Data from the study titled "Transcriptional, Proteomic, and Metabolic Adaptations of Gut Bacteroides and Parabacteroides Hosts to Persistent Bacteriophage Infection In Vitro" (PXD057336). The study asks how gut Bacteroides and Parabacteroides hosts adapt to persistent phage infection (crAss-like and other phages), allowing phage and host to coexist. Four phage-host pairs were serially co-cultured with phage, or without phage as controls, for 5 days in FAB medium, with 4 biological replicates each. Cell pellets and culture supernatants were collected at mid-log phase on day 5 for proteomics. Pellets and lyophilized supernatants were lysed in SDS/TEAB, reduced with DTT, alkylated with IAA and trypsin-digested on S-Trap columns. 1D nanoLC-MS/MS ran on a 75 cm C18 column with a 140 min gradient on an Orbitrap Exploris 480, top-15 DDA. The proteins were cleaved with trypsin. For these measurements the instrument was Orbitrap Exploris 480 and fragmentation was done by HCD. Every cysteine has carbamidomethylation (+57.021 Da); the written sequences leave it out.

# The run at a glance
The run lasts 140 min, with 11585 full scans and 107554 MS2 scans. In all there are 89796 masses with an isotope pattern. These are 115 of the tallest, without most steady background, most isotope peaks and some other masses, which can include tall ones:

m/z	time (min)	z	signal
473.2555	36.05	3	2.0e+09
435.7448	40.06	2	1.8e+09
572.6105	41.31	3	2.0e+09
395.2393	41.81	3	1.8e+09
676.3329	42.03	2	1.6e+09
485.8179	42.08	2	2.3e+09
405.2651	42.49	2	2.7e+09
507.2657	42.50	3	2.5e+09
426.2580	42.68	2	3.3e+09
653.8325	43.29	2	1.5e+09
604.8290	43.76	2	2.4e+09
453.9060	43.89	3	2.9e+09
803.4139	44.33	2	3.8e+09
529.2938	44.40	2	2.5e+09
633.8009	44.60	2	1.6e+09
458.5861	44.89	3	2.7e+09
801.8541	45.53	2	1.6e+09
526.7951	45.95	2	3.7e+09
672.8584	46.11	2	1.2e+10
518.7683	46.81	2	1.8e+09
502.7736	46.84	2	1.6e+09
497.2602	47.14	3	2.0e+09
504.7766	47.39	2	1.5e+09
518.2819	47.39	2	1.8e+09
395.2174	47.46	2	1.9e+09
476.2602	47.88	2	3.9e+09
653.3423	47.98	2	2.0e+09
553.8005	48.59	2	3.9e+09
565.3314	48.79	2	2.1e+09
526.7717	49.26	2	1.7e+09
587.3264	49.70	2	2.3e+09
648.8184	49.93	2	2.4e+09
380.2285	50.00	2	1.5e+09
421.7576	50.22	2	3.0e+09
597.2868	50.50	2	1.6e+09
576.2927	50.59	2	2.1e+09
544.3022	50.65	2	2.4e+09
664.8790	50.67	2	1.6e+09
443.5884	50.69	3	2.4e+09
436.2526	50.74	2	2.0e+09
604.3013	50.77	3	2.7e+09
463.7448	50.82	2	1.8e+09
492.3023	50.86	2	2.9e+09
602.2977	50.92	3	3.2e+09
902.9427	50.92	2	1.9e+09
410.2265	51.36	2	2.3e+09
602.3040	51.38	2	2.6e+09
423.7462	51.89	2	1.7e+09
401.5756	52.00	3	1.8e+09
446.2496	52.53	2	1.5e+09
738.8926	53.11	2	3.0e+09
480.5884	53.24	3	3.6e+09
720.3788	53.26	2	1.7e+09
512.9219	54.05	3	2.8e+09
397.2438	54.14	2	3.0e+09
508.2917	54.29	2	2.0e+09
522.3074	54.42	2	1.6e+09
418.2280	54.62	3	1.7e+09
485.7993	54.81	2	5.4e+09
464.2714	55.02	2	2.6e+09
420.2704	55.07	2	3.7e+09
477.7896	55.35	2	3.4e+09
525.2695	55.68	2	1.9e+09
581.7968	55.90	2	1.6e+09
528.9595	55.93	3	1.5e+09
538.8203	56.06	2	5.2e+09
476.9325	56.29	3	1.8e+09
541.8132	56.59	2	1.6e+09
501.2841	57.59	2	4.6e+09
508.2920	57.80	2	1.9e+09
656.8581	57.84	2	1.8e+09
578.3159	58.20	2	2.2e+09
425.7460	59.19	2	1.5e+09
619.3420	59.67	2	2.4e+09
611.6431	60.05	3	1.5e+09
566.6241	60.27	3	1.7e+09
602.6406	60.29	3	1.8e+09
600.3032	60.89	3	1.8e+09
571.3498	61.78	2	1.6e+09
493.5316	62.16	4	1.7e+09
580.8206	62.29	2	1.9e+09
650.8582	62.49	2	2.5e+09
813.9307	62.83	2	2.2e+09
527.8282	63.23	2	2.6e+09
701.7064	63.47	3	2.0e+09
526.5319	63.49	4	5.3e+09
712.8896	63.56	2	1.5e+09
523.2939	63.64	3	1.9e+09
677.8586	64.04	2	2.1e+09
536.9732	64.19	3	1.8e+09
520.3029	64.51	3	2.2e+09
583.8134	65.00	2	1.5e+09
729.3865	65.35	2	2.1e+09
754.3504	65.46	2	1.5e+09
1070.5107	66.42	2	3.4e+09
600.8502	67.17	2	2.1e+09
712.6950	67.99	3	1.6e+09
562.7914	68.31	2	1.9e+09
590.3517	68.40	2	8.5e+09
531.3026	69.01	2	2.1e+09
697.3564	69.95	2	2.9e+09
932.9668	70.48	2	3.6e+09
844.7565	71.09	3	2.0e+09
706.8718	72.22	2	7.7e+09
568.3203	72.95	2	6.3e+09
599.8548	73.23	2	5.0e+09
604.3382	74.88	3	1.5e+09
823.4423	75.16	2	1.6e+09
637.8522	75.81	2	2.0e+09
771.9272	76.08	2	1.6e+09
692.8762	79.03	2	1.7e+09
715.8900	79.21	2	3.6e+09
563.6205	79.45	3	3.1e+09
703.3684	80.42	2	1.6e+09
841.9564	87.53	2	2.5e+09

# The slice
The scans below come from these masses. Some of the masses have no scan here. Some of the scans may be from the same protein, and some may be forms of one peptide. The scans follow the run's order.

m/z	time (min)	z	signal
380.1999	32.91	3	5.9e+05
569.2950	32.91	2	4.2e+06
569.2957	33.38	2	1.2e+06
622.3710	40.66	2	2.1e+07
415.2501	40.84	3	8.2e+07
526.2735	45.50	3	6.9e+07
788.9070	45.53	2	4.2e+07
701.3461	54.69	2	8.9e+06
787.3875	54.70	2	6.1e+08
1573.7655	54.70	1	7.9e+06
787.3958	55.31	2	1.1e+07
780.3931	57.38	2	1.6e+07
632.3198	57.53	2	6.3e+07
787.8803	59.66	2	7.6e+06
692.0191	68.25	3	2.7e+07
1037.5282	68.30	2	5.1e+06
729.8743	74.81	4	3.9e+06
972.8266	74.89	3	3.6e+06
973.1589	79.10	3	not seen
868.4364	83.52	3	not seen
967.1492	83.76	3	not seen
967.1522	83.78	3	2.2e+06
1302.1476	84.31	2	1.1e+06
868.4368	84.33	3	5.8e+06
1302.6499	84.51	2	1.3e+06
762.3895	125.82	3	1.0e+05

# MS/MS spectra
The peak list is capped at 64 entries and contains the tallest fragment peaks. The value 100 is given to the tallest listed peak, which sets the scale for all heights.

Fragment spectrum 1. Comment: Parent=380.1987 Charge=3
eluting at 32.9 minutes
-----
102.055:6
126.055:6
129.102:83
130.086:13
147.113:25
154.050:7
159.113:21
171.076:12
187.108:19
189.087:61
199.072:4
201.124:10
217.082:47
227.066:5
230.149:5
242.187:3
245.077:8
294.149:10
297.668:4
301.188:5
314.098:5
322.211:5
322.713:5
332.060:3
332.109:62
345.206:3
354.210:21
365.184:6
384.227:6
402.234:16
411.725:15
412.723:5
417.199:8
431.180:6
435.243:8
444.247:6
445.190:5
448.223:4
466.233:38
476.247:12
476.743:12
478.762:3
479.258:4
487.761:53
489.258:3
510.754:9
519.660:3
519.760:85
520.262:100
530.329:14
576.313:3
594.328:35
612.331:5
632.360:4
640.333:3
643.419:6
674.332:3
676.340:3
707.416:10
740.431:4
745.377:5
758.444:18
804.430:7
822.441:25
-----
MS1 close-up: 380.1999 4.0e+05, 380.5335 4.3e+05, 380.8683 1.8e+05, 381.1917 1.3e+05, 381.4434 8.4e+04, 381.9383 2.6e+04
Fragment ions: 147.113 y1 +K, 294.149 y2 +M(+15.99), 365.184 y3 +A, 466.233 y4 +T, 594.328 y5 +K, 297.668 y5^2, 707.416 y6 +I, 354.210 y6^2, 822.441 y7 +D, 411.725 y7^2, 476.247 y8^2 +E, 519.760 y9^2 +S, 187.108 b2 +VS, 431.180 b4 +ED, 129.102 y1-18, 130.086 y1-17, 230.149 y2-64, 301.188 y3-64, 402.234 y4-64, 448.223 y4-18, 530.329 y5-64, 576.313 y5-18, 643.419 y6-64, 322.211 y6-64^2, 345.206 y6-18^2, 758.444 y7-64, 804.430 y7-18, 444.247 y8-64^2, 487.761 y9-64^2, 510.754 y9-18^2, 159.113 a2, 314.098 int SED-18, 332.109 int SED, 445.190 int SEDI, 102.055 E immonium, 322.713 y6-64^2 iso1, 520.262 y9^2 iso1
Candidate sequences: {"VSEDIKTAM(+15.99)K selected as M+1": "99%"}

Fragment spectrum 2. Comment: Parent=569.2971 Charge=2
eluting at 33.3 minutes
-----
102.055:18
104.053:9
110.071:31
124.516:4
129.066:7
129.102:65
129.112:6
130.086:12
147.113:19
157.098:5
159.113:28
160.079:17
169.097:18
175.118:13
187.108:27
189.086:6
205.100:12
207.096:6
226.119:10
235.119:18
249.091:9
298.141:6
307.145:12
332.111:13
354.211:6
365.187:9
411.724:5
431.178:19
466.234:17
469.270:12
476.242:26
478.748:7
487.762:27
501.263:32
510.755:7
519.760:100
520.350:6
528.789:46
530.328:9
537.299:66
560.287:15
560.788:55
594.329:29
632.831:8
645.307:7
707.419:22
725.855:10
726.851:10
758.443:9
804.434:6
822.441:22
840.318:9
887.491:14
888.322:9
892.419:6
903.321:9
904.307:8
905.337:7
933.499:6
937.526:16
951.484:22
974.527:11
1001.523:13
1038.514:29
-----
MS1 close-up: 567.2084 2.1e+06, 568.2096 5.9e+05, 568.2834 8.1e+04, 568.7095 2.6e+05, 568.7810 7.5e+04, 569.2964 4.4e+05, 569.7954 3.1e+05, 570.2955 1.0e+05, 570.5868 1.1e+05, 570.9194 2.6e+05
Fragment ions: 147.113 y1 +K, 365.187 y3 +AM(+15.99), 466.234 y4 +T, 594.329 y5 +K, 707.419 y6 +I, 354.211 y6^2, 822.441 y7 +D, 411.724 y7^2, 951.484 y8 +E, 476.242 y8^2, 1038.514 y9 +S, 519.760 y9^2, 187.108 b2 +VS, 431.178 b4 +ED, 129.102 y1-18, 130.086 y1-17, 530.328 y5-64, 758.443 y7-64, 804.434 y7-18, 487.762 y9-64^2, 510.755 y9-18^2, 169.097 b2-18, 298.141 b3-18, 159.113 a2, 537.299 prec-64^2, 560.287 prec-18^2, 560.788 prec-17^2, 332.111 int SED, 102.055 E immonium, 104.053 M immonium
Candidate sequences: {"VSEDIKTAM(+15.99)K": "99%"}

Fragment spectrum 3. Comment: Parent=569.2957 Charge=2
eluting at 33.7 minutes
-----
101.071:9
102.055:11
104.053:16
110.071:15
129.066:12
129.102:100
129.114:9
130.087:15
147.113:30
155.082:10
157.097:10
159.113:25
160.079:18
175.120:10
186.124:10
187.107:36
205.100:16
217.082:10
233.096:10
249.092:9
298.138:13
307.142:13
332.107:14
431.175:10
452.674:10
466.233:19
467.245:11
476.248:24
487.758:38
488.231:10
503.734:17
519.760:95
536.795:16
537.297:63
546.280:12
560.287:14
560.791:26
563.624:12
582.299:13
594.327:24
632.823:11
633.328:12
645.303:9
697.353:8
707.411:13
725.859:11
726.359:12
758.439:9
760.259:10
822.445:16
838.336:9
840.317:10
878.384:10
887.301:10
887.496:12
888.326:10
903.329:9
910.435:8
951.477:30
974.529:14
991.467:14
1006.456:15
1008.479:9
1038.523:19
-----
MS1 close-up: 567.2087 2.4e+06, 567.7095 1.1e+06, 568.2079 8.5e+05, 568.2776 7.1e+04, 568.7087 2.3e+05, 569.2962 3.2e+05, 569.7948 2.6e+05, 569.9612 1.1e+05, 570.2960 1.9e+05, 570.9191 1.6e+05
The same precursor as scan 2 and at about the same time. Recurring here: scan 2's y4, y5, y6, y7, y8, y8^2, y9 and y9^2.
Fragment ions: 147.113 y1 +K, 466.233 y4 +TAM(+15.99), 594.327 y5 +K, 707.411 y6 +I, 822.445 y7 +D, 951.477 y8 +E, 476.248 y8^2, 1038.523 y9 +S, 519.760 y9^2, 187.107 b2 +VS, 431.175 b4 +ED, 991.467 b9, 129.102 y1-18, 130.087 y1-17, 758.439 y7-64, 467.245 y8-18^2, 487.758 y9-64^2, 298.138 b3-18, 159.113 a2, 537.297 prec-64^2, 560.287 prec-18^2, 332.107 int SED, 102.055 E immonium, 104.053 M immonium
Candidate sequences: {"VSEDIKTAM(+15.99)K": "99%"}

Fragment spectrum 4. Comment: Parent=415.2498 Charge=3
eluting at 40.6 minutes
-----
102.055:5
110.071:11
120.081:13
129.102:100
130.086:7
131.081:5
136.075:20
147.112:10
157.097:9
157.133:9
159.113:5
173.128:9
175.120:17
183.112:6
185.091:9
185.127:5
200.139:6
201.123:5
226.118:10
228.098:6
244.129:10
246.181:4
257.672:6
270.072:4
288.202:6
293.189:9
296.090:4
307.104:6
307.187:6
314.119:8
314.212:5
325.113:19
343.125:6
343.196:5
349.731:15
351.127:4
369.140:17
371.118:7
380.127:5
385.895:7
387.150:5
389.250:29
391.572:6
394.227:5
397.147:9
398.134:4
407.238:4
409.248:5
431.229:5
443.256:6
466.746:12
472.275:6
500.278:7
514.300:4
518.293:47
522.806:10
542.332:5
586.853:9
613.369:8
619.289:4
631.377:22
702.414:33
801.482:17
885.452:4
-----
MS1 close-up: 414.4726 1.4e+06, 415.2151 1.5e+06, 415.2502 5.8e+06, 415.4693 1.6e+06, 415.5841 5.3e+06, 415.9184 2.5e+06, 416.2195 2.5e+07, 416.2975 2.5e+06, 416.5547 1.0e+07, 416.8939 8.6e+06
Fragment ions: 175.120 y1 +R, 288.202 y2 +L, 389.250 y3 +T, 518.293 y4 +E, 631.377 y5 +L, 702.414 y6 +A, 801.482 y7 +V, 522.806 y9^2 +DK, 586.853 y10^2 +K, 391.572 y10^3, 200.139 b2 +AK, 443.256 b4 +DK, 542.332 b5 +V, 613.369 b6 +A, 307.187 b6^2, 500.278 y4-18, 343.196 y6-17^2, 183.112 b2-17, 409.248 prec-18^3, 102.055 E immonium
Candidate sequences: {"AKDKVALETLR": "99%"}

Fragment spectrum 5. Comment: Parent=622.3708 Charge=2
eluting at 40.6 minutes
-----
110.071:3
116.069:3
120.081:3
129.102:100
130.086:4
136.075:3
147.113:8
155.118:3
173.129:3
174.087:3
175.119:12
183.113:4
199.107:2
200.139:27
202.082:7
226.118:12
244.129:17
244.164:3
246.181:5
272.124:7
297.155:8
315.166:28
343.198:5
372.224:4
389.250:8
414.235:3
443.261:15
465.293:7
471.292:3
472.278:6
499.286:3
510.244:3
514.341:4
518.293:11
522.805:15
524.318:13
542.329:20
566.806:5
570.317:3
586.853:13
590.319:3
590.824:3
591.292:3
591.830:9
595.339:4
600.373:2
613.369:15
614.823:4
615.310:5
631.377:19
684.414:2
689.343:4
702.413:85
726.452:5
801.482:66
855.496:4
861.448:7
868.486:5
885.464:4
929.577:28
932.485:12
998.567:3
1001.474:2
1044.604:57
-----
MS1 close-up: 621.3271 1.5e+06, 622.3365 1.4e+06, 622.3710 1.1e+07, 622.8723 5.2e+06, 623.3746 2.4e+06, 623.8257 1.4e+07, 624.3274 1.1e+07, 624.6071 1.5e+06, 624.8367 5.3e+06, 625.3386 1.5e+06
Same neutral mass as scan 4, in a different charge state and at about the same time. Shared peaks include that scan's y1, y3, y4, y5, y6, y7, y9^2 and y10^2.
Fragment ions: 175.119 y1 +R, 389.250 y3 +TL, 518.293 y4 +E, 631.377 y5 +L, 702.413 y6 +A, 801.482 y7 +V, 929.577 y8 +K, 465.293 y8^2, 1044.604 y9 +D, 522.805 y9^2, 586.853 y10^2 +K, 200.139 b2 +AK, 315.166 b3 +D, 443.261 b4 +K, 542.329 b5 +V, 613.369 b6 +A, 726.452 b7 +L, 855.496 b8 +E, 372.224 y3-17, 343.198 y6-17^2, 183.113 b2-17, 297.155 b3-18, 524.318 b5-18, 244.129 int KD, 414.235 int DKVA, 471.292 int KDKV
Candidate sequences: {"AKDKVALETLR": "99%"}

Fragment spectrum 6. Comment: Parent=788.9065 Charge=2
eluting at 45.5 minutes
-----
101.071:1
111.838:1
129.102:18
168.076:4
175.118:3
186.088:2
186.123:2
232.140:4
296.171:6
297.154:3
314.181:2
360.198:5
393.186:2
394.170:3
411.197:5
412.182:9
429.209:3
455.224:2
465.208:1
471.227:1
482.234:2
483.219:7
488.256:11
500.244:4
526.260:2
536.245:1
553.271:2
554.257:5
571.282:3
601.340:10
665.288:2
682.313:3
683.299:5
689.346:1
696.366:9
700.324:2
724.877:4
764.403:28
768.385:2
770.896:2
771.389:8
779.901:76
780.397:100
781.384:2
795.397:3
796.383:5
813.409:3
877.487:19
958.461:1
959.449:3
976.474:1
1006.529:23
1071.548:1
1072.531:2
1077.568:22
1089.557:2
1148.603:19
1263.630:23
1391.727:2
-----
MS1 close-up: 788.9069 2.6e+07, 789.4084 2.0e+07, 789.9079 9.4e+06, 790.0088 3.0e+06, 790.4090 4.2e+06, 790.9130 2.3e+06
Fragment ions: 175.118 y1 +R, 232.140 y2 +G, 360.198 y3 +Q, 488.256 y4 +Q, 601.340 y5 +I, 764.403 y6 +Y, 877.487 y7 +I, 1006.529 y8 +E, 1077.568 y9 +A, 1148.603 y10 +A, 1263.630 y11 +D, 1391.727 y12 +K, 696.366 y12^2, 724.877 y13^2 +G, 186.088 b2 +QG, 314.181 b3 +K, 429.209 b4 +D, 500.244 b5 +A, 571.282 b6 +A, 700.324 b7 +E, 813.409 b8 +I, 976.474 b9 +Y, 1089.557 b10 +I, 471.227 y4-17, 168.076 b2-18, 296.171 b3-18, 297.154 b3-17, 411.197 b4-18, 412.182 b4-17, 482.234 b5-18, 483.219 b5-17, 553.271 b6-18, 554.257 b6-17, 682.313 b7-18, 683.299 b7-17, 795.397 b8-18, 796.383 b8-17, 958.461 b9-18, 959.449 b9-17, 1071.548 b10-18, 1072.531 b10-17, 101.071 a1, 779.901 prec-18^2, 780.397 prec-17^2, 186.123 int GK
Candidate sequences: {"QGKDAAEIYIQQGR": "99%"}

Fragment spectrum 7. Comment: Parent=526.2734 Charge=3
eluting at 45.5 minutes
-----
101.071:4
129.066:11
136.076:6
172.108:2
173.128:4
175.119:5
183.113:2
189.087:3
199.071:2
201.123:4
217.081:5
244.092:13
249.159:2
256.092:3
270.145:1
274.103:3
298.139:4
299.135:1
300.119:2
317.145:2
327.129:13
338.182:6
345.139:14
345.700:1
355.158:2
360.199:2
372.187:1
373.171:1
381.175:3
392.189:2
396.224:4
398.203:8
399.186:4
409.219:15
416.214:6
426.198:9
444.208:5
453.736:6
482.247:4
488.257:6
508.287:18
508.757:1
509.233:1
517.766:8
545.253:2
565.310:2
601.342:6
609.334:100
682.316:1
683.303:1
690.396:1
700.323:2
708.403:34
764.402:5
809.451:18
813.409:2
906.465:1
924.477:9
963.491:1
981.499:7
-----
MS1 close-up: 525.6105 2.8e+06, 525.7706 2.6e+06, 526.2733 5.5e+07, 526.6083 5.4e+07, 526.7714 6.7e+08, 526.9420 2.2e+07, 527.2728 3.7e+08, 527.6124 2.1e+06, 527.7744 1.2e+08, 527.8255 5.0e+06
The same neutral mass as scan 6, in a different charge state and at about the same time. The peaks in common include scan 6's b7, b8, y1, y3, y4, y5 and y6.
Fragment ions: 175.119 y1 +R, 360.199 y3 +QG, 488.257 y4 +Q, 601.342 y5 +I, 764.402 y6 +Y, 700.323 b7, 813.409 b8 +I, 682.316 b7-18, 683.303 b7-17, 398.203 b8-18^2, 101.071 a1, 136.076 Y immonium
Candidate sequences: {"QGKDAAEIYIQQGR": "90%"}
Probably mixed in: AGDTVTVAYR, 2+, precursor 526.77. Ions: 129.066 b2, 244.092 b3, 338.182 y2, 345.139 b4, 409.219 y3, 444.208 b5, 508.287 y4, 545.253 b6, 609.334 y5, 708.403 y6, 809.451 y7, 924.477 y8, 981.499 y9

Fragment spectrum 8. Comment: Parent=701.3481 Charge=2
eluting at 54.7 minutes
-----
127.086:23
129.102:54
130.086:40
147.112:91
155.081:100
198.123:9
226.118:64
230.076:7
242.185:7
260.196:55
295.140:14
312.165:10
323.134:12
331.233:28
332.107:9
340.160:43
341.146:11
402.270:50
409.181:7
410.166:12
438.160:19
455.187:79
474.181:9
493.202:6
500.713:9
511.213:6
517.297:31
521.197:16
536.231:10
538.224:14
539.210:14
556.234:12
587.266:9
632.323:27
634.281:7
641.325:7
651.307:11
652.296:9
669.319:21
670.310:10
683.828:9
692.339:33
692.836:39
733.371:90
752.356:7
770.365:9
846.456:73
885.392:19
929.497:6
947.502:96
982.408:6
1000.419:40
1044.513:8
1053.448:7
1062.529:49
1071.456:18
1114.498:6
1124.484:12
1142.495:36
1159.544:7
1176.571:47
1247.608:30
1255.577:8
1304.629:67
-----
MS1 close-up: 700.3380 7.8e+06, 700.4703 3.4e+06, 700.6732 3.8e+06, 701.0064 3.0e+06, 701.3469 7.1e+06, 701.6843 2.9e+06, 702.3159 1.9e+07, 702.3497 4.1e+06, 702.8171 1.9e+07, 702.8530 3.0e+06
Fragment ions: 147.112 y1 +K, 260.196 y2 +L, 331.233 y3 +A, 402.270 y4 +A, 517.297 y5 +D, 632.323 y6 +D, 733.371 y7 +T, 846.456 y8 +L, 947.502 y9 +T, 1062.529 y10 +D, 1176.571 y11 +N, 1247.608 y12 +A, 1304.629 y13 +G, 155.081 b2 +PG, 226.118 b3 +A, 340.160 b4 +N, 455.187 b5 +D, 556.234 b6 +T, 669.319 b7 +L, 770.365 b8 +T, 885.392 b9 +D, 1000.419 b10 +D, 1071.456 b11 +A, 1142.495 b12 +A, 1255.577 b13 +L, 129.102 y1-18, 130.086 y1-17, 242.185 y2-18, 929.497 y9-18, 1044.513 y10-18, 1159.544 y11-17, 323.134 b4-17, 438.160 b5-17, 538.224 b6-18, 539.210 b6-17, 651.307 b7-18, 652.296 b7-17, 752.356 b8-18, 982.408 b10-18, 1053.448 b11-18, 1124.484 b12-18, 127.086 a2, 198.123 a3, 312.165 a4, 641.325 a7, 1114.498 a12, 692.339 prec-18^2, 692.836 prec-17^2, 230.076 int ND, 332.107 int TDD
Candidate sequences: {"PGANDTLTDDAALK": "99%"}

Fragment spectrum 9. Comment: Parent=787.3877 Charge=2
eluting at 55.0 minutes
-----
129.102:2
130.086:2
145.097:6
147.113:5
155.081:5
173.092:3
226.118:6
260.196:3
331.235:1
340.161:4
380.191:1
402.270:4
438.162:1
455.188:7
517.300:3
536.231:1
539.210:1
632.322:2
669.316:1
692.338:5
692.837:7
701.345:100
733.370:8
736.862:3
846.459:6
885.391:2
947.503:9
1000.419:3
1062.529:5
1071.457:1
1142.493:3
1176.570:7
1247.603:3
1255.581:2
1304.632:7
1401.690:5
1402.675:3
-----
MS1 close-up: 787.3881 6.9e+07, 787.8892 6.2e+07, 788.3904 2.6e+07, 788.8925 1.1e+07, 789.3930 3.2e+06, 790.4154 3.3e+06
Against scan 8, this peptide measures about 172.08 Da heavier. The two peak together, so the shorter may have broken off the longer in the ion source. Shared peaks include scan 8's y6, y7, y8, y9, y10, y11, y12 and y13.
Fragment ions: 147.113 y1 +K, 260.196 y2 +L, 331.235 y3 +A, 402.270 y4 +A, 517.300 y5 +D, 632.322 y6 +D, 733.370 y7 +T, 846.459 y8 +L, 947.503 y9 +T, 1062.529 y10 +D, 1176.570 y11 +N, 1247.603 y12 +A, 1304.632 y13 +G, 1401.690 y14 +P, 701.345 y14^2, 736.862 y15^2 +A, 173.092 b2 +TA, 129.102 y1-18, 130.086 y1-17, 692.338 y14-18^2, 692.837 y14-17^2, 155.081 b2-18, 380.191 b5-18, 145.097 a2, 226.118 int APG, 340.161 int PGAN, 455.188 int PGAND
Candidate sequences: {"TAPGANDTLTDDAALK": "98%"}

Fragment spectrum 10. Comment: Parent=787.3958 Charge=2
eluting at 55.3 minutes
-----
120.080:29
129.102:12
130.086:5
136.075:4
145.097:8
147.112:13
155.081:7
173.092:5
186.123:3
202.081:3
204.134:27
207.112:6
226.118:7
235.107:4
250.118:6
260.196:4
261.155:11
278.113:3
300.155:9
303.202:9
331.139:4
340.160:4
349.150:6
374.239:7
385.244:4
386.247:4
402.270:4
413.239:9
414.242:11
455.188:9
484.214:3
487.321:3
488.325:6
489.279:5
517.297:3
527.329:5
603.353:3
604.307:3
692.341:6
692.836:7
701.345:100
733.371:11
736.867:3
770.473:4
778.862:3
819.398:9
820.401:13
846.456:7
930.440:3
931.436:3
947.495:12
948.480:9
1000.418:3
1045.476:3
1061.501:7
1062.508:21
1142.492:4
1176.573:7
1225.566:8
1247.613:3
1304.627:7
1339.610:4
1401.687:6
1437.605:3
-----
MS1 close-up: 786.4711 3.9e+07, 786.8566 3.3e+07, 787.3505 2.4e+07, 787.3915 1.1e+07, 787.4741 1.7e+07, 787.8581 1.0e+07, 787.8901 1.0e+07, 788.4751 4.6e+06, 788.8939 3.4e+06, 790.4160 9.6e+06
Same precursor as scan 9 and at about the same time. The peaks in common include that scan's y8, y9, y11, y12, y13, y14, y14^2 and y15^2.
Fragment ions: 147.112 y1 +K, 260.196 y2 +L, 402.270 y4 +AA, 517.297 y5 +D, 733.371 y7 +TD, 846.456 y8 +L, 947.495 y9 +T, 1176.573 y11 +ND, 1247.613 y12 +A, 1304.627 y13 +G, 1401.687 y14 +P, 701.345 y14^2, 736.867 y15^2 +A, 173.092 b2 +TA, 129.102 y1-18, 130.086 y1-17, 385.244 y4-17, 692.341 y14-18^2, 692.836 y14-17^2, 155.081 b2-18, 145.097 a2, 226.118 int APG, 340.160 int PGAN, 455.188 int PGAND
Candidate sequences: {"TAPGANDTLTDDAALK": "90%"}

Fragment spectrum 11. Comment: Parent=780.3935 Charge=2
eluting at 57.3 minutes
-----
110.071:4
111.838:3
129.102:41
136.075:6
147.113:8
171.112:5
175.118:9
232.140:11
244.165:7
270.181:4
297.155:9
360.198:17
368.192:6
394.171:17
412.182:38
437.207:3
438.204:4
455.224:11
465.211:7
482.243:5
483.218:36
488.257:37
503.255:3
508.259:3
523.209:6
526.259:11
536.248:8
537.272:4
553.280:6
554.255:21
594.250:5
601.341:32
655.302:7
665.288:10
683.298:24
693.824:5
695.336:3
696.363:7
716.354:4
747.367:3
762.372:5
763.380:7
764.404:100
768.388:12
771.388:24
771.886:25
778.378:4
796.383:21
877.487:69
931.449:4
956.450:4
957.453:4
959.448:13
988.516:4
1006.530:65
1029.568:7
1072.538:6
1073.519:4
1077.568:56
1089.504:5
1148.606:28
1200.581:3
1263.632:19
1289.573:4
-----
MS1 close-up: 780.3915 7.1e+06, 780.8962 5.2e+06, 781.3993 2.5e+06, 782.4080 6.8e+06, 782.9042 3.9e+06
Against scan 7, this peptide measures about 17.03 Da lighter. The peaks in common include scan 7's y1, y3, y4, y5 and y6. Moved by the same mass: scan 7's b7 to 683.298, b8 to 796.383.
Fragment ions: 175.118 y1 +R, 232.140 y2 +G, 360.198 y3 +Q, 488.257 y4 +Q, 601.341 y5 +I, 764.404 y6 +Y, 877.487 y7 +I, 1006.530 y8 +E, 1077.568 y9 +A, 1148.606 y10 +A, 1263.632 y11 +D, 696.363 y12^2 +K, 297.155 b3 +(-17.03)-QGK, 412.182 b4 +D, 483.218 b5 +A, 554.255 b6 +A, 683.298 b7 +E, 796.383 b8 +I, 959.448 b9 +Y, 1072.538 b10 +I, 1200.581 b11 +Q, 988.516 y8-18, 394.171 b4-18, 465.211 b5-18, 536.248 b6-18, 665.288 b7-18, 778.378 b8-18, 455.224 a5, 526.259 a6, 655.302 a7, 768.388 a8, 931.449 a9, 771.388 prec-18^2, 771.886 prec-17^2, 136.075 Y immonium
Candidate sequences: {"(-17.03)-QGKDAAEIYIQQGR": "99%"}

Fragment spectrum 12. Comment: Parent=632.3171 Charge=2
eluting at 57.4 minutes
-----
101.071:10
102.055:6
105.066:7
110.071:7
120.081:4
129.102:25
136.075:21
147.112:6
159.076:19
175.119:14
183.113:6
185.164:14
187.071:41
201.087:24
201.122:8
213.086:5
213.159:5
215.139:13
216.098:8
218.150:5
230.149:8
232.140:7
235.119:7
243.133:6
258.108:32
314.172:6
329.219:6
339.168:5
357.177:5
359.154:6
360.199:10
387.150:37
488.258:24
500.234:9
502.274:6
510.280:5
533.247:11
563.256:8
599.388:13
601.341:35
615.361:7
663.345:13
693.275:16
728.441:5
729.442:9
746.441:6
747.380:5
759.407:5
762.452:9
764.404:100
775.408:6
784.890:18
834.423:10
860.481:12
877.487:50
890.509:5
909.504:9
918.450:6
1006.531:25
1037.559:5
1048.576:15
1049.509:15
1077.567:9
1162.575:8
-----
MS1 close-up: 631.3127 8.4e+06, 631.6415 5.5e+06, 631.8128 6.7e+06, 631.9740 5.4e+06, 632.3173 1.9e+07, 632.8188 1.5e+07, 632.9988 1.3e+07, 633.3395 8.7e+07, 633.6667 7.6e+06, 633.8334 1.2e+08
Against scan 7, this peptide measures about 313.18 Da lighter. Shared peaks include that scan's y1, y3, y4, y5 and y6. Shifted by that mass: that scan's b7 to 387.150 (b4 here), b8 to 500.234 (b5 here).
Fragment ions: 175.119 y1 +R, 232.140 y2 +G, 360.199 y3 +Q, 488.258 y4 +Q, 601.341 y5 +I, 764.404 y6 +Y, 877.487 y7 +I, 1006.531 y8 +E, 1077.567 y9 +A, 187.071 b2 +DA, 258.108 b3 +A, 387.150 b4 +E, 500.234 b5 +I, 747.380 y6-17, 159.076 a2, 359.154 a4, 201.087 int AE, 215.139 int EI-28, 243.133 int EI, 314.172 int AEI, 101.071 Q immonium, 102.055 E immonium, 136.075 Y immonium
Candidate sequences: {"DAAEIYIQQGR": "99%"}
Probably mixed in: SQGTQYPITLR, 2+, precursor 632.34. Ions: 216.098 b2, 599.388 y5, 762.452 y6, 890.509 y7, 1048.576 y9

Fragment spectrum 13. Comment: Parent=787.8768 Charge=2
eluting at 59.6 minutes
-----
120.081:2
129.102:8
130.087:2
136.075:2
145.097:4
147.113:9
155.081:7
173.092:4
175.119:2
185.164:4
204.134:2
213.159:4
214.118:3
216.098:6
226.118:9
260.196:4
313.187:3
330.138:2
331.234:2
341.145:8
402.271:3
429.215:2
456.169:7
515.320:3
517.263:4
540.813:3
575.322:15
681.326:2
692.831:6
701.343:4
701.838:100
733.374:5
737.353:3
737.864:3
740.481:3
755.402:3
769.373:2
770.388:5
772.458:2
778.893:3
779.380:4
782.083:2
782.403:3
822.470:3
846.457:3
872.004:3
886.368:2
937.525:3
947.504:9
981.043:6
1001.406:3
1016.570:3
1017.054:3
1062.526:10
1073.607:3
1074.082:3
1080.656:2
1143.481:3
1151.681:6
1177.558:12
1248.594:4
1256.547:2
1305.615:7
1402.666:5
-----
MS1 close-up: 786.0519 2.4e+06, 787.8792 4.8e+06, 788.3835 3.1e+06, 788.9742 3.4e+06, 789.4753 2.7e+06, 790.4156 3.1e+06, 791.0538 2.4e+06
Relative to scan 10, this peptide measures about 0.96 Da heavier. The peaks in common include scan 10's b2, y1, y2, y4, y7, y8 and y9. Moved by the same mass, divided by the ion's charge: that scan's y11 to 1177.558, y12 to 1248.594, y13 to 1305.615, y14 to 1402.666, y14^2 to 701.838.
Fragment ions: 147.113 y1 +K, 260.196 y2 +L, 331.234 y3 +A, 402.271 y4 +A, 733.374 y7 +TDD, 846.457 y8 +L, 947.504 y9 +T, 1062.526 y10 +D, 1177.558 y11 +N(+0.98), 1248.594 y12 +A, 1305.615 y13 +G, 1402.666 y14 +P, 701.838 y14^2, 737.353 y15^2 +A, 173.092 b2 +TA, 129.102 y1-18, 130.087 y1-17, 692.831 y14-18^2, 155.081 b2-18, 145.097 a2, 226.118 int APG, 341.145 int PGAN(+0.98), 456.169 int PGAN(+0.98)D
Candidate sequences: {"TAPGAN(+0.98)DTLTDDAALK": "99%"}

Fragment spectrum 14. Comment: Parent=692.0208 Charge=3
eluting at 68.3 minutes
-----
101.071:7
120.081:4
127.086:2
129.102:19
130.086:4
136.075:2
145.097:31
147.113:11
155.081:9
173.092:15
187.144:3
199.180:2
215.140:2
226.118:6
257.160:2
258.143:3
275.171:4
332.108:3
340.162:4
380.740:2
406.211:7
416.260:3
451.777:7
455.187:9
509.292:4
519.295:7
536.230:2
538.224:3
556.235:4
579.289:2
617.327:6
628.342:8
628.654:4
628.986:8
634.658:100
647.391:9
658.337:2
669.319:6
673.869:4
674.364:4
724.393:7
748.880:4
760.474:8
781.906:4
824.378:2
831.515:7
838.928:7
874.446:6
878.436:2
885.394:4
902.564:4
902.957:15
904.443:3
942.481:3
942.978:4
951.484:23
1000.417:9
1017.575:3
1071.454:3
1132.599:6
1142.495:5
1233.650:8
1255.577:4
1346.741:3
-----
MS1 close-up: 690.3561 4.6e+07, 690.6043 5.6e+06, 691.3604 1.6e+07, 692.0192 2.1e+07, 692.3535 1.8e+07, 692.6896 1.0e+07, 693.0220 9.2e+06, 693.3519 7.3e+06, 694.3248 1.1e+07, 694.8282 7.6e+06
Relative to scan 10, the neutral mass is about 500.26 Da heavier. The peaks in common include scan 10's b2 and y1. Shifted by that mass, divided by the ion's charge: scan 10's y2 to 760.474 (y6 here), y5 to 1017.575 (y9 here), y7 to 1233.650 (y11 here), y8 to 1346.741 (y12 here), y14^2 to 951.484 (y18^2 here).
Fragment ions: 147.113 y1 +K, 275.171 y2 +Q, 406.211 y3 +M, 519.295 y4 +I, 647.391 y5 +K, 760.474 y6 +L, 380.740 y6^2, 831.515 y7 +A, 416.260 y7^2, 451.777 y8^2 +A, 1017.575 y9 +D, 509.292 y9^2, 1132.599 y10 +D, 1233.650 y11 +T, 617.327 y11^2, 1346.741 y12 +L, 673.869 y12^2, 724.393 y13^2 +T, 781.906 y14^2 +D, 838.928 y15^2 +N, 874.446 y16^2 +A, 902.957 y17^2 +G, 951.484 y18^2 +P, 634.658 y18^3, 658.337 y19^3 +A, 173.092 b2 +TA, 129.102 y1-18, 130.086 y1-17, 257.160 y2-18, 258.143 y2-17, 942.481 y18-18^2, 942.978 y18-17^2, 155.081 b2-18, 824.378 b9-17, 145.097 a2, 187.144 int TL-28, 215.140 int TL, 226.118 int APG, 332.108 int TDD, 340.162 int PGAN, 455.187 int PGAND, 556.235 int PGANDT, 101.071 Q immonium
Candidate sequences: {"TAPGANDTLTDDAALKIMQK": "98%"}

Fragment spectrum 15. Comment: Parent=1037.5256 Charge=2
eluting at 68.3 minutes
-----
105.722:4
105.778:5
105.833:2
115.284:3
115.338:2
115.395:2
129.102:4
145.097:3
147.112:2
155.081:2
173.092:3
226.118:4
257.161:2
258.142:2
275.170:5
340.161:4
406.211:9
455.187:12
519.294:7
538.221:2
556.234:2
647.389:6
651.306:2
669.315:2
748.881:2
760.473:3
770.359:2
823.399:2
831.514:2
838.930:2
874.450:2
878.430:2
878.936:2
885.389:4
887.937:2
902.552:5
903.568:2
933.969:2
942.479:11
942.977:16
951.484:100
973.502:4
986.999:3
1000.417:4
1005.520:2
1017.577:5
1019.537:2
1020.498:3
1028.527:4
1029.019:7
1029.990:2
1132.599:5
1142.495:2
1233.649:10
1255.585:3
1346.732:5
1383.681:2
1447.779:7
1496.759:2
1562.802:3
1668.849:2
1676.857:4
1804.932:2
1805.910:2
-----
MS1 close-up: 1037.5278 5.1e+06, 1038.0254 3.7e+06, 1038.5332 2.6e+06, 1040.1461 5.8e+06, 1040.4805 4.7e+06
The same neutral mass as scan 14, in a different charge state and at about the same time. Recurring here: scan 14's y7, y9, y10, y11, y12, y15^2, y16^2 and y18^2.
Fragment ions: 147.112 y1 +K, 275.170 y2 +Q, 406.211 y3 +M, 519.294 y4 +I, 647.389 y5 +K, 760.473 y6 +L, 831.514 y7 +A, 902.552 y8 +A, 1017.577 y9 +D, 1132.599 y10 +D, 1233.649 y11 +T, 1346.732 y12 +L, 1447.779 y13 +T, 1562.802 y14 +D, 1676.857 y15 +N, 838.930 y15^2, 874.450 y16^2 +A, 951.484 y18^2 +PG, 986.999 y19^2 +A, 173.092 b2 +TA, 1668.849 b17, 129.102 y1-18, 257.161 y2-18, 258.142 y2-17, 942.479 y18-18^2, 942.977 y18-17^2, 155.081 b2-18, 823.399 b9-18, 145.097 a2, 1028.527 prec-18^2, 1029.019 prec-17^2, 226.118 int APG, 340.161 int PGAN, 455.187 int PGAND, 556.234 int PGANDT
Candidate sequences: {"TAPGANDTLTDDAALKIMQK": "99%"}

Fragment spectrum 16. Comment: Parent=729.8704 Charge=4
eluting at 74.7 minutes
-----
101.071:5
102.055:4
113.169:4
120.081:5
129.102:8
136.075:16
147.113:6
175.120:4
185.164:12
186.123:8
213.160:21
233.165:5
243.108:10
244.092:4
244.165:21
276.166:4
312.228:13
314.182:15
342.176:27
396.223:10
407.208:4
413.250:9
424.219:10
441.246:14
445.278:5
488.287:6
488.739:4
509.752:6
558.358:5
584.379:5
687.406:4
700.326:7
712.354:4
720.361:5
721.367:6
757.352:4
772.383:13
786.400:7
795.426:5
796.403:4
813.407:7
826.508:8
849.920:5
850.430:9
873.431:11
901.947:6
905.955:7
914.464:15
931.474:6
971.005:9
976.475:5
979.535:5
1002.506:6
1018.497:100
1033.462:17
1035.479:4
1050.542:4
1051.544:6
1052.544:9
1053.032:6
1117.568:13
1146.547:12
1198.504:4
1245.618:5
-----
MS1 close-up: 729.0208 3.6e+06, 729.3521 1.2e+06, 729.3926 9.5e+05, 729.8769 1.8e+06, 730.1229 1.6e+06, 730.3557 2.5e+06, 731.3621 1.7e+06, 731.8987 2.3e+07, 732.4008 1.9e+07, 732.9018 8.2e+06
Compared with scan 6, this peptide measures about 1339.65 Da heavier. Shared peaks include that scan's b3, b7, b8 and b9.
Fragment ions: 147.113 y1 +K, 445.278 y4 +AQV, 558.358 y5 +L, 687.406 y6 +E, 931.474 y8 +DE, 1002.506 y9 +A, 786.400 y14^2, 850.430 y15^2 +Q, 914.464 y16^2 +Q, 971.005 y17^2 +I, 1052.544 y18^2 +Y, 314.182 b3 +QGK, 700.326 b7, 813.407 b8 +I, 407.208 b8^2, 976.475 b9 +Y, 488.739 b9^2, 129.102 y1-18, 905.955 y16-17^2, 101.071 a1, 102.055 E immonium, 136.075 Y immonium
Candidate sequences: {"QGKDAAEIYIQQGRQDLADEELAQVK": "99%"}
Probably mixed in: VLVLCTPDAEAAAK, 2+, precursor 729.39. Ions: 213.160 b2, 312.228 b3, 772.383 y8, 873.431 y9, 1033.462 y10, 1146.547 y11, 1245.618 y12

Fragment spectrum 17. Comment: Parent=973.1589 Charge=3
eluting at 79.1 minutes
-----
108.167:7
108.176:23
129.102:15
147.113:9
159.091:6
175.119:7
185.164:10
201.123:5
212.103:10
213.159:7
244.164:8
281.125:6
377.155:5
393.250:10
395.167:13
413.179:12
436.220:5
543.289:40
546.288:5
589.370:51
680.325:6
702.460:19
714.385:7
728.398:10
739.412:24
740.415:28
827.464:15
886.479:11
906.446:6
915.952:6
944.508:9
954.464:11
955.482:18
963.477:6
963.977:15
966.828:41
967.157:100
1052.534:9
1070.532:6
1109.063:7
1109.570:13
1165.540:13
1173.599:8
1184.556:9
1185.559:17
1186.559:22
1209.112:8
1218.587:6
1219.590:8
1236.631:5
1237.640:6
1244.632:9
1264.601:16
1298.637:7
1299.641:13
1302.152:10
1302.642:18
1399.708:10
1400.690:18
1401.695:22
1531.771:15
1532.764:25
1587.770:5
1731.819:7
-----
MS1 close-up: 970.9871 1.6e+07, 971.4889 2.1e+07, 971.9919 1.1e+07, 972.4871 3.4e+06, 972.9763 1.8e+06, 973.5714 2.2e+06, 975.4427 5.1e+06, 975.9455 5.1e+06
Fragment ions: 147.113 y1 +K, 1052.534 y18^2, 1109.063 y19^2 +I, 1173.599 y20^2 +E, 1209.112 y21^2 +A, 1244.632 y22^2 +A, 1302.152 y23^2 +D, 129.102 y1-18, 966.828 prec-18^3, 967.157 prec-17^3, 1109.570 y19^2 iso1, 1302.642 y23^2 iso1
Candidate sequences: {"QGKDAAEIYIQQGRQDLADEELAQVK selected as M+1": "80%", "Q(+0.98)GKDAAEIYIQQGRQDLADEELAQVK": "5%", "something unlisted": "15%"}

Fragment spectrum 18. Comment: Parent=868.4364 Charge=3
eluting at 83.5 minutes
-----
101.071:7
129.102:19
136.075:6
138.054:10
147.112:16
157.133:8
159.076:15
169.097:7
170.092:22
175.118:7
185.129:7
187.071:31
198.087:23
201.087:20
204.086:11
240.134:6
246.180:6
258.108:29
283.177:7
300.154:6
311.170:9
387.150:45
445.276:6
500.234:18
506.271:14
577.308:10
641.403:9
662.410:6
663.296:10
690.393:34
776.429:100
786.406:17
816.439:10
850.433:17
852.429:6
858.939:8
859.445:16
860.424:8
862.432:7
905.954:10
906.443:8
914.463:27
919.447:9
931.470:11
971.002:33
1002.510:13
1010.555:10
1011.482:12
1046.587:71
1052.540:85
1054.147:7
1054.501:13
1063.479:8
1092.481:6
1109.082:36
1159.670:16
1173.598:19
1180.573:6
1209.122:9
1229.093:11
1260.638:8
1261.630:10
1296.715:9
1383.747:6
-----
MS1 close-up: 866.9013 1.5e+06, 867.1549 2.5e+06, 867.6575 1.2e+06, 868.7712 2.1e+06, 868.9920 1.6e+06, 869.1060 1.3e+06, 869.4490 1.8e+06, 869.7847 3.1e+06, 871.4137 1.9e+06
Relative to scan 16, the neutral mass is about 313.17 Da lighter. Shared peaks include scan 16's y4, y8, y9, y14^2, y15^2, y16^2, y17^2 and y18^2. Moved by the same mass: that scan's b8 to 500.234 (b5 here), b9 to 663.296 (b6 here).
Fragment ions: 147.112 y1 +K, 246.180 y2 +V, 445.276 y4 +AQ, 816.439 y7 +EEL, 931.470 y8 +D, 1002.510 y9 +A, 786.406 y14^2, 850.433 y15^2 +Q, 914.463 y16^2 +Q, 971.002 y17^2 +I, 1052.540 y18^2 +Y, 1109.082 y19^2 +I, 1173.598 y20^2 +E, 1209.122 y21^2 +A, 187.071 b2 +DA, 258.108 b3 +A, 387.150 b4 +E, 500.234 b5 +I, 663.296 b6 +Y, 1229.093 b22^2, 129.102 y1-18, 905.954 y16-17^2, 159.076 a2, 862.432 prec-18^3, 157.133 int LA-28, 185.129 int LA, 201.087 int AE, 300.154 int DLA, 101.071 Q immonium, 136.075 Y immonium
Candidate sequences: {"DAAEIYIQQGRQDLADEELAQVK": "99%"}

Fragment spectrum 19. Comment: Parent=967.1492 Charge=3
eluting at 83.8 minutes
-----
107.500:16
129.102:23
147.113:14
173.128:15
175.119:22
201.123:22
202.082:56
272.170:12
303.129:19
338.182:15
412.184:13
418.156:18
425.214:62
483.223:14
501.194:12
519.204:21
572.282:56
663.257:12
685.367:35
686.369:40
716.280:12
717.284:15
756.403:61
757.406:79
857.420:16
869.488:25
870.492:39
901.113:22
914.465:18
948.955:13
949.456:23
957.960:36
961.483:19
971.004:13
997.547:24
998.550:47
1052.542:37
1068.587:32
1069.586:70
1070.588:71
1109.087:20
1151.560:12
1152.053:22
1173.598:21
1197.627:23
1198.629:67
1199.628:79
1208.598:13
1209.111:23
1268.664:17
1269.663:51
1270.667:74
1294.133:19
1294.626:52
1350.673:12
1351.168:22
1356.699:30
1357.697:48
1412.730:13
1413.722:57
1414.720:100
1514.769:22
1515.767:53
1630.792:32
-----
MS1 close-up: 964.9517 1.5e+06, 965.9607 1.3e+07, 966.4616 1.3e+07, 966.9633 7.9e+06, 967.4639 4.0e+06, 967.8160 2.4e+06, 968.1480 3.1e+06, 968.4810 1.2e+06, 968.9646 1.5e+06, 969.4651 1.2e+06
Compared with scan 16, this peptide measures about 17.03 Da lighter. Recurring here: that scan's y1, y16^2, y17^2 and y18^2.
Fragment ions: 147.113 y1 +K, 1514.769 y13, 914.465 y16^2 +QQG, 971.004 y17^2 +I, 1052.542 y18^2 +Y, 1109.087 y19^2 +I, 1173.598 y20^2 +E, 1209.111 y21^2 +A, 412.184 b4, 483.223 b5 +A, 949.456 b17^2, 129.102 y1-18, 1357.697 y24-17^2, 961.483 prec-17^3
Candidate sequences: {"(-17.03)-QGKDAAEIYIQQGRQDLADEELAQVK": "90%"}
Probably mixed in: SNTDTGSAEAQIALFSYR, 2+, precursor 965.96. Ions: 175.119 y1, 202.082 b2, 303.129 b3, 338.182 y2, 418.156 b4, 425.214 y3, 519.204 b5, 572.282 y4, 663.257 b7, 685.367 y5, 756.403 y6, 869.488 y7, 997.547 y8, 1068.587 y9, 1197.627 y10, 1268.664 y11

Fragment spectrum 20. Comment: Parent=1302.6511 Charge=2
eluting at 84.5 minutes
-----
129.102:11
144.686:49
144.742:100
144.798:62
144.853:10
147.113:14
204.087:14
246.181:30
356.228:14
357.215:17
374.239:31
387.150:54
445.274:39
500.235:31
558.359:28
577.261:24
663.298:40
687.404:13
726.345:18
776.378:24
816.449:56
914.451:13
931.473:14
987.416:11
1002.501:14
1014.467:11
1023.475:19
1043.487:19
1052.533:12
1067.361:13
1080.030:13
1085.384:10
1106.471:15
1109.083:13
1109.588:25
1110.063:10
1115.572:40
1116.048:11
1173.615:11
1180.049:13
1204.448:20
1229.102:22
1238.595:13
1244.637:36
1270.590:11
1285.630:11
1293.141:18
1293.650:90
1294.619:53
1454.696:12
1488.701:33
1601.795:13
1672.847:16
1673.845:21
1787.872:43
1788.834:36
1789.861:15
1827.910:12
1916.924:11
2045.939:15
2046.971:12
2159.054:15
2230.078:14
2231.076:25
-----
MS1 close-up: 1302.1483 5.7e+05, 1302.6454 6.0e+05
Fragment ions: 147.113 y1 +K, 246.181 y2 +V, 374.239 y3 +Q, 445.274 y4 +A, 558.359 y5 +L, 687.404 y6 +E, 816.449 y7 +E, 931.473 y8 +D, 1002.501 y9 +A, 1827.910 y16, 914.451 y16^2, 1052.533 y18^2 +YI, 1109.083 y19^2 +I, 1173.615 y20^2 +E, 1244.637 y22^2 +AA, 387.150 b4, 500.235 b5 +I, 663.298 b6 +Y, 776.378 b7 +I, 1488.701 b13, 1601.795 b14 +L, 1672.847 b15 +A, 1787.872 b16 +D, 1916.924 b17 +E, 2045.939 b18 +E, 1023.475 b18^2, 2159.054 b19 +L, 1080.030 b19^2, 2230.078 b20 +A, 1229.102 b22^2 +QV, 129.102 y1-18, 356.228 y3-18, 357.215 y3-17, 1014.467 b18-18^2, 1293.141 prec-18^2, 1293.650 prec-17^2, 1109.588 y19^2 iso1, 1673.845 b15 iso1, 2231.076 b20 iso1
Candidate sequences: {"DAAEIYIQQGRQDLADEELAQVK selected as M+1": "99%"}

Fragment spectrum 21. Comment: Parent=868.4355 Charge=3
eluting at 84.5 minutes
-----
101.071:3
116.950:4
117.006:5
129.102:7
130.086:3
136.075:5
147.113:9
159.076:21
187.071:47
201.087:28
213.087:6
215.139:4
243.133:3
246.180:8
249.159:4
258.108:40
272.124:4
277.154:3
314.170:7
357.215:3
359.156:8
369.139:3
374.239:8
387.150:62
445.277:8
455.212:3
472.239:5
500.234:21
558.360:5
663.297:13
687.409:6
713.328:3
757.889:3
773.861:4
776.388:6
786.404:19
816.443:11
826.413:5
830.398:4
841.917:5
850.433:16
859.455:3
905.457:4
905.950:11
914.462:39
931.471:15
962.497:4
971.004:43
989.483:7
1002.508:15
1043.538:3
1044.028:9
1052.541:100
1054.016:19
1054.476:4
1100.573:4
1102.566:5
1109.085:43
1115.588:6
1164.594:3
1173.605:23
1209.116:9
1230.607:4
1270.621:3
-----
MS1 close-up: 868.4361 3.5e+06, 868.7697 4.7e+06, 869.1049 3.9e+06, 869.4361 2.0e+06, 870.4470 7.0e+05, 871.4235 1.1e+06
Same precursor as scan 18. The peaks in common include that scan's y14^2, y15^2, y16^2, y17^2, y18^2, y19^2, y20^2 and y21^2.
Fragment ions: 147.113 y1 +K, 246.180 y2 +V, 374.239 y3 +Q, 445.277 y4 +A, 558.360 y5 +L, 687.409 y6 +E, 816.443 y7 +E, 931.471 y8 +D, 1002.508 y9 +A, 1115.588 y10 +L, 757.889 y13^2 +RQD, 786.404 y14^2 +G, 850.433 y15^2 +Q, 914.462 y16^2 +Q, 971.004 y17^2 +I, 1052.541 y18^2 +Y, 1109.085 y19^2 +I, 1173.605 y20^2 +E, 1209.116 y21^2 +A, 187.071 b2 +DA, 258.108 b3 +A, 387.150 b4 +E, 500.234 b5 +I, 663.297 b6 +Y, 776.388 b7 +I, 129.102 y1-18, 130.086 y1-17, 357.215 y3-17, 841.917 y15-17^2, 905.457 y16-18^2, 905.950 y16-17^2, 962.497 y17-17^2, 1043.538 y18-18^2, 1044.028 y18-17^2, 1100.573 y19-17^2, 1164.594 y20-18^2, 369.139 b4-18, 159.076 a2, 359.156 a4, 472.239 a5, 201.087 int AE, 215.139 int EI-28, 243.133 int EI, 249.159 int IY-28, 272.124 int AAE, 277.154 int IY, 314.170 int AEI, 101.071 Q immonium, 136.075 Y immonium
Candidate sequences: {"DAAEIYIQQGRQDLADEELAQVK": "99%"}

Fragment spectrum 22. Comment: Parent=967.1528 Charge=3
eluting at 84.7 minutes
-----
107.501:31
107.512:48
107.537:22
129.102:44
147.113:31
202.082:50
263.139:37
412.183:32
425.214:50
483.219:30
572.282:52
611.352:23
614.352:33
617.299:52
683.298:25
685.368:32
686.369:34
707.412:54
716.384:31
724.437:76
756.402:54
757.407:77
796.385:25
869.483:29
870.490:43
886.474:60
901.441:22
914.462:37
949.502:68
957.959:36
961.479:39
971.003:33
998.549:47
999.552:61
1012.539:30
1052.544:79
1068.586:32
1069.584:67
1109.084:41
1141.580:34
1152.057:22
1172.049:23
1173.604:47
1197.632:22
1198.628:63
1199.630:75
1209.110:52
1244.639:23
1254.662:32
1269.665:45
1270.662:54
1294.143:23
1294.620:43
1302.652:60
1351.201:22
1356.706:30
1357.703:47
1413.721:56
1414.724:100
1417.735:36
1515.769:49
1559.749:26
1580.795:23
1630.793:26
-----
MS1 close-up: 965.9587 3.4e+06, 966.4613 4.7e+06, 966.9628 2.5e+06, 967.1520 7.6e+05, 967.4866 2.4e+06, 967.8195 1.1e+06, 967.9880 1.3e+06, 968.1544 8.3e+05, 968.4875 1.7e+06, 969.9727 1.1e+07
The same precursor as scan 19. Recurring here: scan 19's b5, y1, y16^2, y17^2, y18^2, y19^2, y20^2 and y21^2.
Fragment ions: 147.113 y1 +K, 914.462 y16^2, 971.003 y17^2 +I, 1052.544 y18^2 +Y, 1109.084 y19^2 +I, 1173.604 y20^2 +E, 1209.110 y21^2 +A, 1244.639 y22^2 +A, 412.183 b4, 483.219 b5 +A, 683.298 b7 +AE, 796.385 b8 +I, 129.102 y1-18, 1357.703 y24-17^2, 961.479 prec-17^3
Candidate sequences: {"(-17.03)-QGKDAAEIYIQQGRQDLADEELAQVK": "90%"}
Probably mixed in: SNTDTGSAEAQIALFSYR, 2+, precursor 965.96. Ions: 202.082 b2, 425.214 y3, 572.282 y4, 685.368 y5, 756.402 y6, 869.483 y7, 1068.586 y9, 1197.632 y10

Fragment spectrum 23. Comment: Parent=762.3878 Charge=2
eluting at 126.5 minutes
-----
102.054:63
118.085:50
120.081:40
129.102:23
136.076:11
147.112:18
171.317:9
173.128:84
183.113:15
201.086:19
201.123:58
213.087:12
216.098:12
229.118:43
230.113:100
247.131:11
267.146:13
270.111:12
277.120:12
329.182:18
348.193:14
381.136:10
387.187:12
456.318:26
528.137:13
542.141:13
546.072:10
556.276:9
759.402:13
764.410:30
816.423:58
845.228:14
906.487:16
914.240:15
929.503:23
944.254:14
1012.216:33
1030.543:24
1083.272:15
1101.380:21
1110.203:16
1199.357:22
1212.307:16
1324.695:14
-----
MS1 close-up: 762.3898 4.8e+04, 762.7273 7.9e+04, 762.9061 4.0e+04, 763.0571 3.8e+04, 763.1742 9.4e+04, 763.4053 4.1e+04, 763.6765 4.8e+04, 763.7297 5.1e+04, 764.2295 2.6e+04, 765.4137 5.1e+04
Fragment ions: nothing assigned
Candidate sequences: no reliable match

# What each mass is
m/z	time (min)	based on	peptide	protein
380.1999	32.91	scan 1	VSEDIKTAM(+15.99)K selected as M+1	GatB/YqeY domain-containing protein (A0A3E4KP73)
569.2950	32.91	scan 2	VSEDIKTAM(+15.99)K	GatB/YqeY domain-containing protein (A0A3E4KP73)
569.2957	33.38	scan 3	VSEDIKTAM(+15.99)K	GatB/YqeY domain-containing protein (A0A3E4KP73)
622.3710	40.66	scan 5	AKDKVALETLR	GatB/YqeY domain-containing protein (A0A3E4KP73)
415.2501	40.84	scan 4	AKDKVALETLR	GatB/YqeY domain-containing protein (A0A3E4KP73)
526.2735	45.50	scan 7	QGKDAAEIYIQQGR	GatB/YqeY domain-containing protein (A0A3E4KP73)
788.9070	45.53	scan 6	QGKDAAEIYIQQGR	GatB/YqeY domain-containing protein (A0A3E4KP73)
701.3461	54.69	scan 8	PGANDTLTDDAALK	GatB/YqeY domain-containing protein (A0A3E4KP73)
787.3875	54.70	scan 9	TAPGANDTLTDDAALK	GatB/YqeY domain-containing protein (A0A3E4KP73)
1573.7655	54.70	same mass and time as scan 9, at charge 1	TAPGANDTLTDDAALK	GatB/YqeY domain-containing protein (A0A3E4KP73)
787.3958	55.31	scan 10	TAPGANDTLTDDAALK	GatB/YqeY domain-containing protein (A0A3E4KP73)
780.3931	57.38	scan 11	(-17.03)-QGKDAAEIYIQQGR	GatB/YqeY domain-containing protein (A0A3E4KP73)
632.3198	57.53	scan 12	DAAEIYIQQGR	GatB/YqeY domain-containing protein (A0A3E4KP73)
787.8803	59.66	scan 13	TAPGAN(+0.98)DTLTDDAALK	GatB/YqeY domain-containing protein (A0A3E4KP73)
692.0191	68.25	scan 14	TAPGANDTLTDDAALKIMQK	GatB/YqeY domain-containing protein (A0A3E4KP73)
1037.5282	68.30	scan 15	TAPGANDTLTDDAALKIMQK	GatB/YqeY domain-containing protein (A0A3E4KP73)
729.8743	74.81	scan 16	QGKDAAEIYIQQGRQDLADEELAQVK	GatB/YqeY domain-containing protein (A0A3E4KP73)
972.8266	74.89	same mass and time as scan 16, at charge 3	QGKDAAEIYIQQGRQDLADEELAQVK	GatB/YqeY domain-containing protein (A0A3E4KP73)
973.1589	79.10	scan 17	QGKDAAEIYIQQGRQDLADEELAQVK selected as M+1 (uncertain)	GatB/YqeY domain-containing protein (A0A3E4KP73)
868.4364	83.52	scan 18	DAAEIYIQQGRQDLADEELAQVK	GatB/YqeY domain-containing protein (A0A3E4KP73)
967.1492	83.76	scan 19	(-17.03)-QGKDAAEIYIQQGRQDLADEELAQVK	GatB/YqeY domain-containing protein (A0A3E4KP73)
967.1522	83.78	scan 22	(-17.03)-QGKDAAEIYIQQGRQDLADEELAQVK	GatB/YqeY domain-containing protein (A0A3E4KP73)
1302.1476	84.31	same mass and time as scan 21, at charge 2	DAAEIYIQQGRQDLADEELAQVK	GatB/YqeY domain-containing protein (A0A3E4KP73)
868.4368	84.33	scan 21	DAAEIYIQQGRQDLADEELAQVK	GatB/YqeY domain-containing protein (A0A3E4KP73)
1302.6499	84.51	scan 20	DAAEIYIQQGRQDLADEELAQVK selected as M+1	GatB/YqeY domain-containing protein (A0A3E4KP73)
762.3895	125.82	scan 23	no label	-

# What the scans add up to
- Scans 1, 2, 3, 4, 5, 6, 7, 8, 9, 10, 11, 12, 13, 14, 15, 16, 17, 18, 19, 20, 21 and 22: 9 peptides of GatB/YqeY domain-containing protein (DW712_08140, A0A3E4KP73, Bacteroides intestinalis). These scans cover residues 7-27, 38-57 and 61-86 of its 149 residues.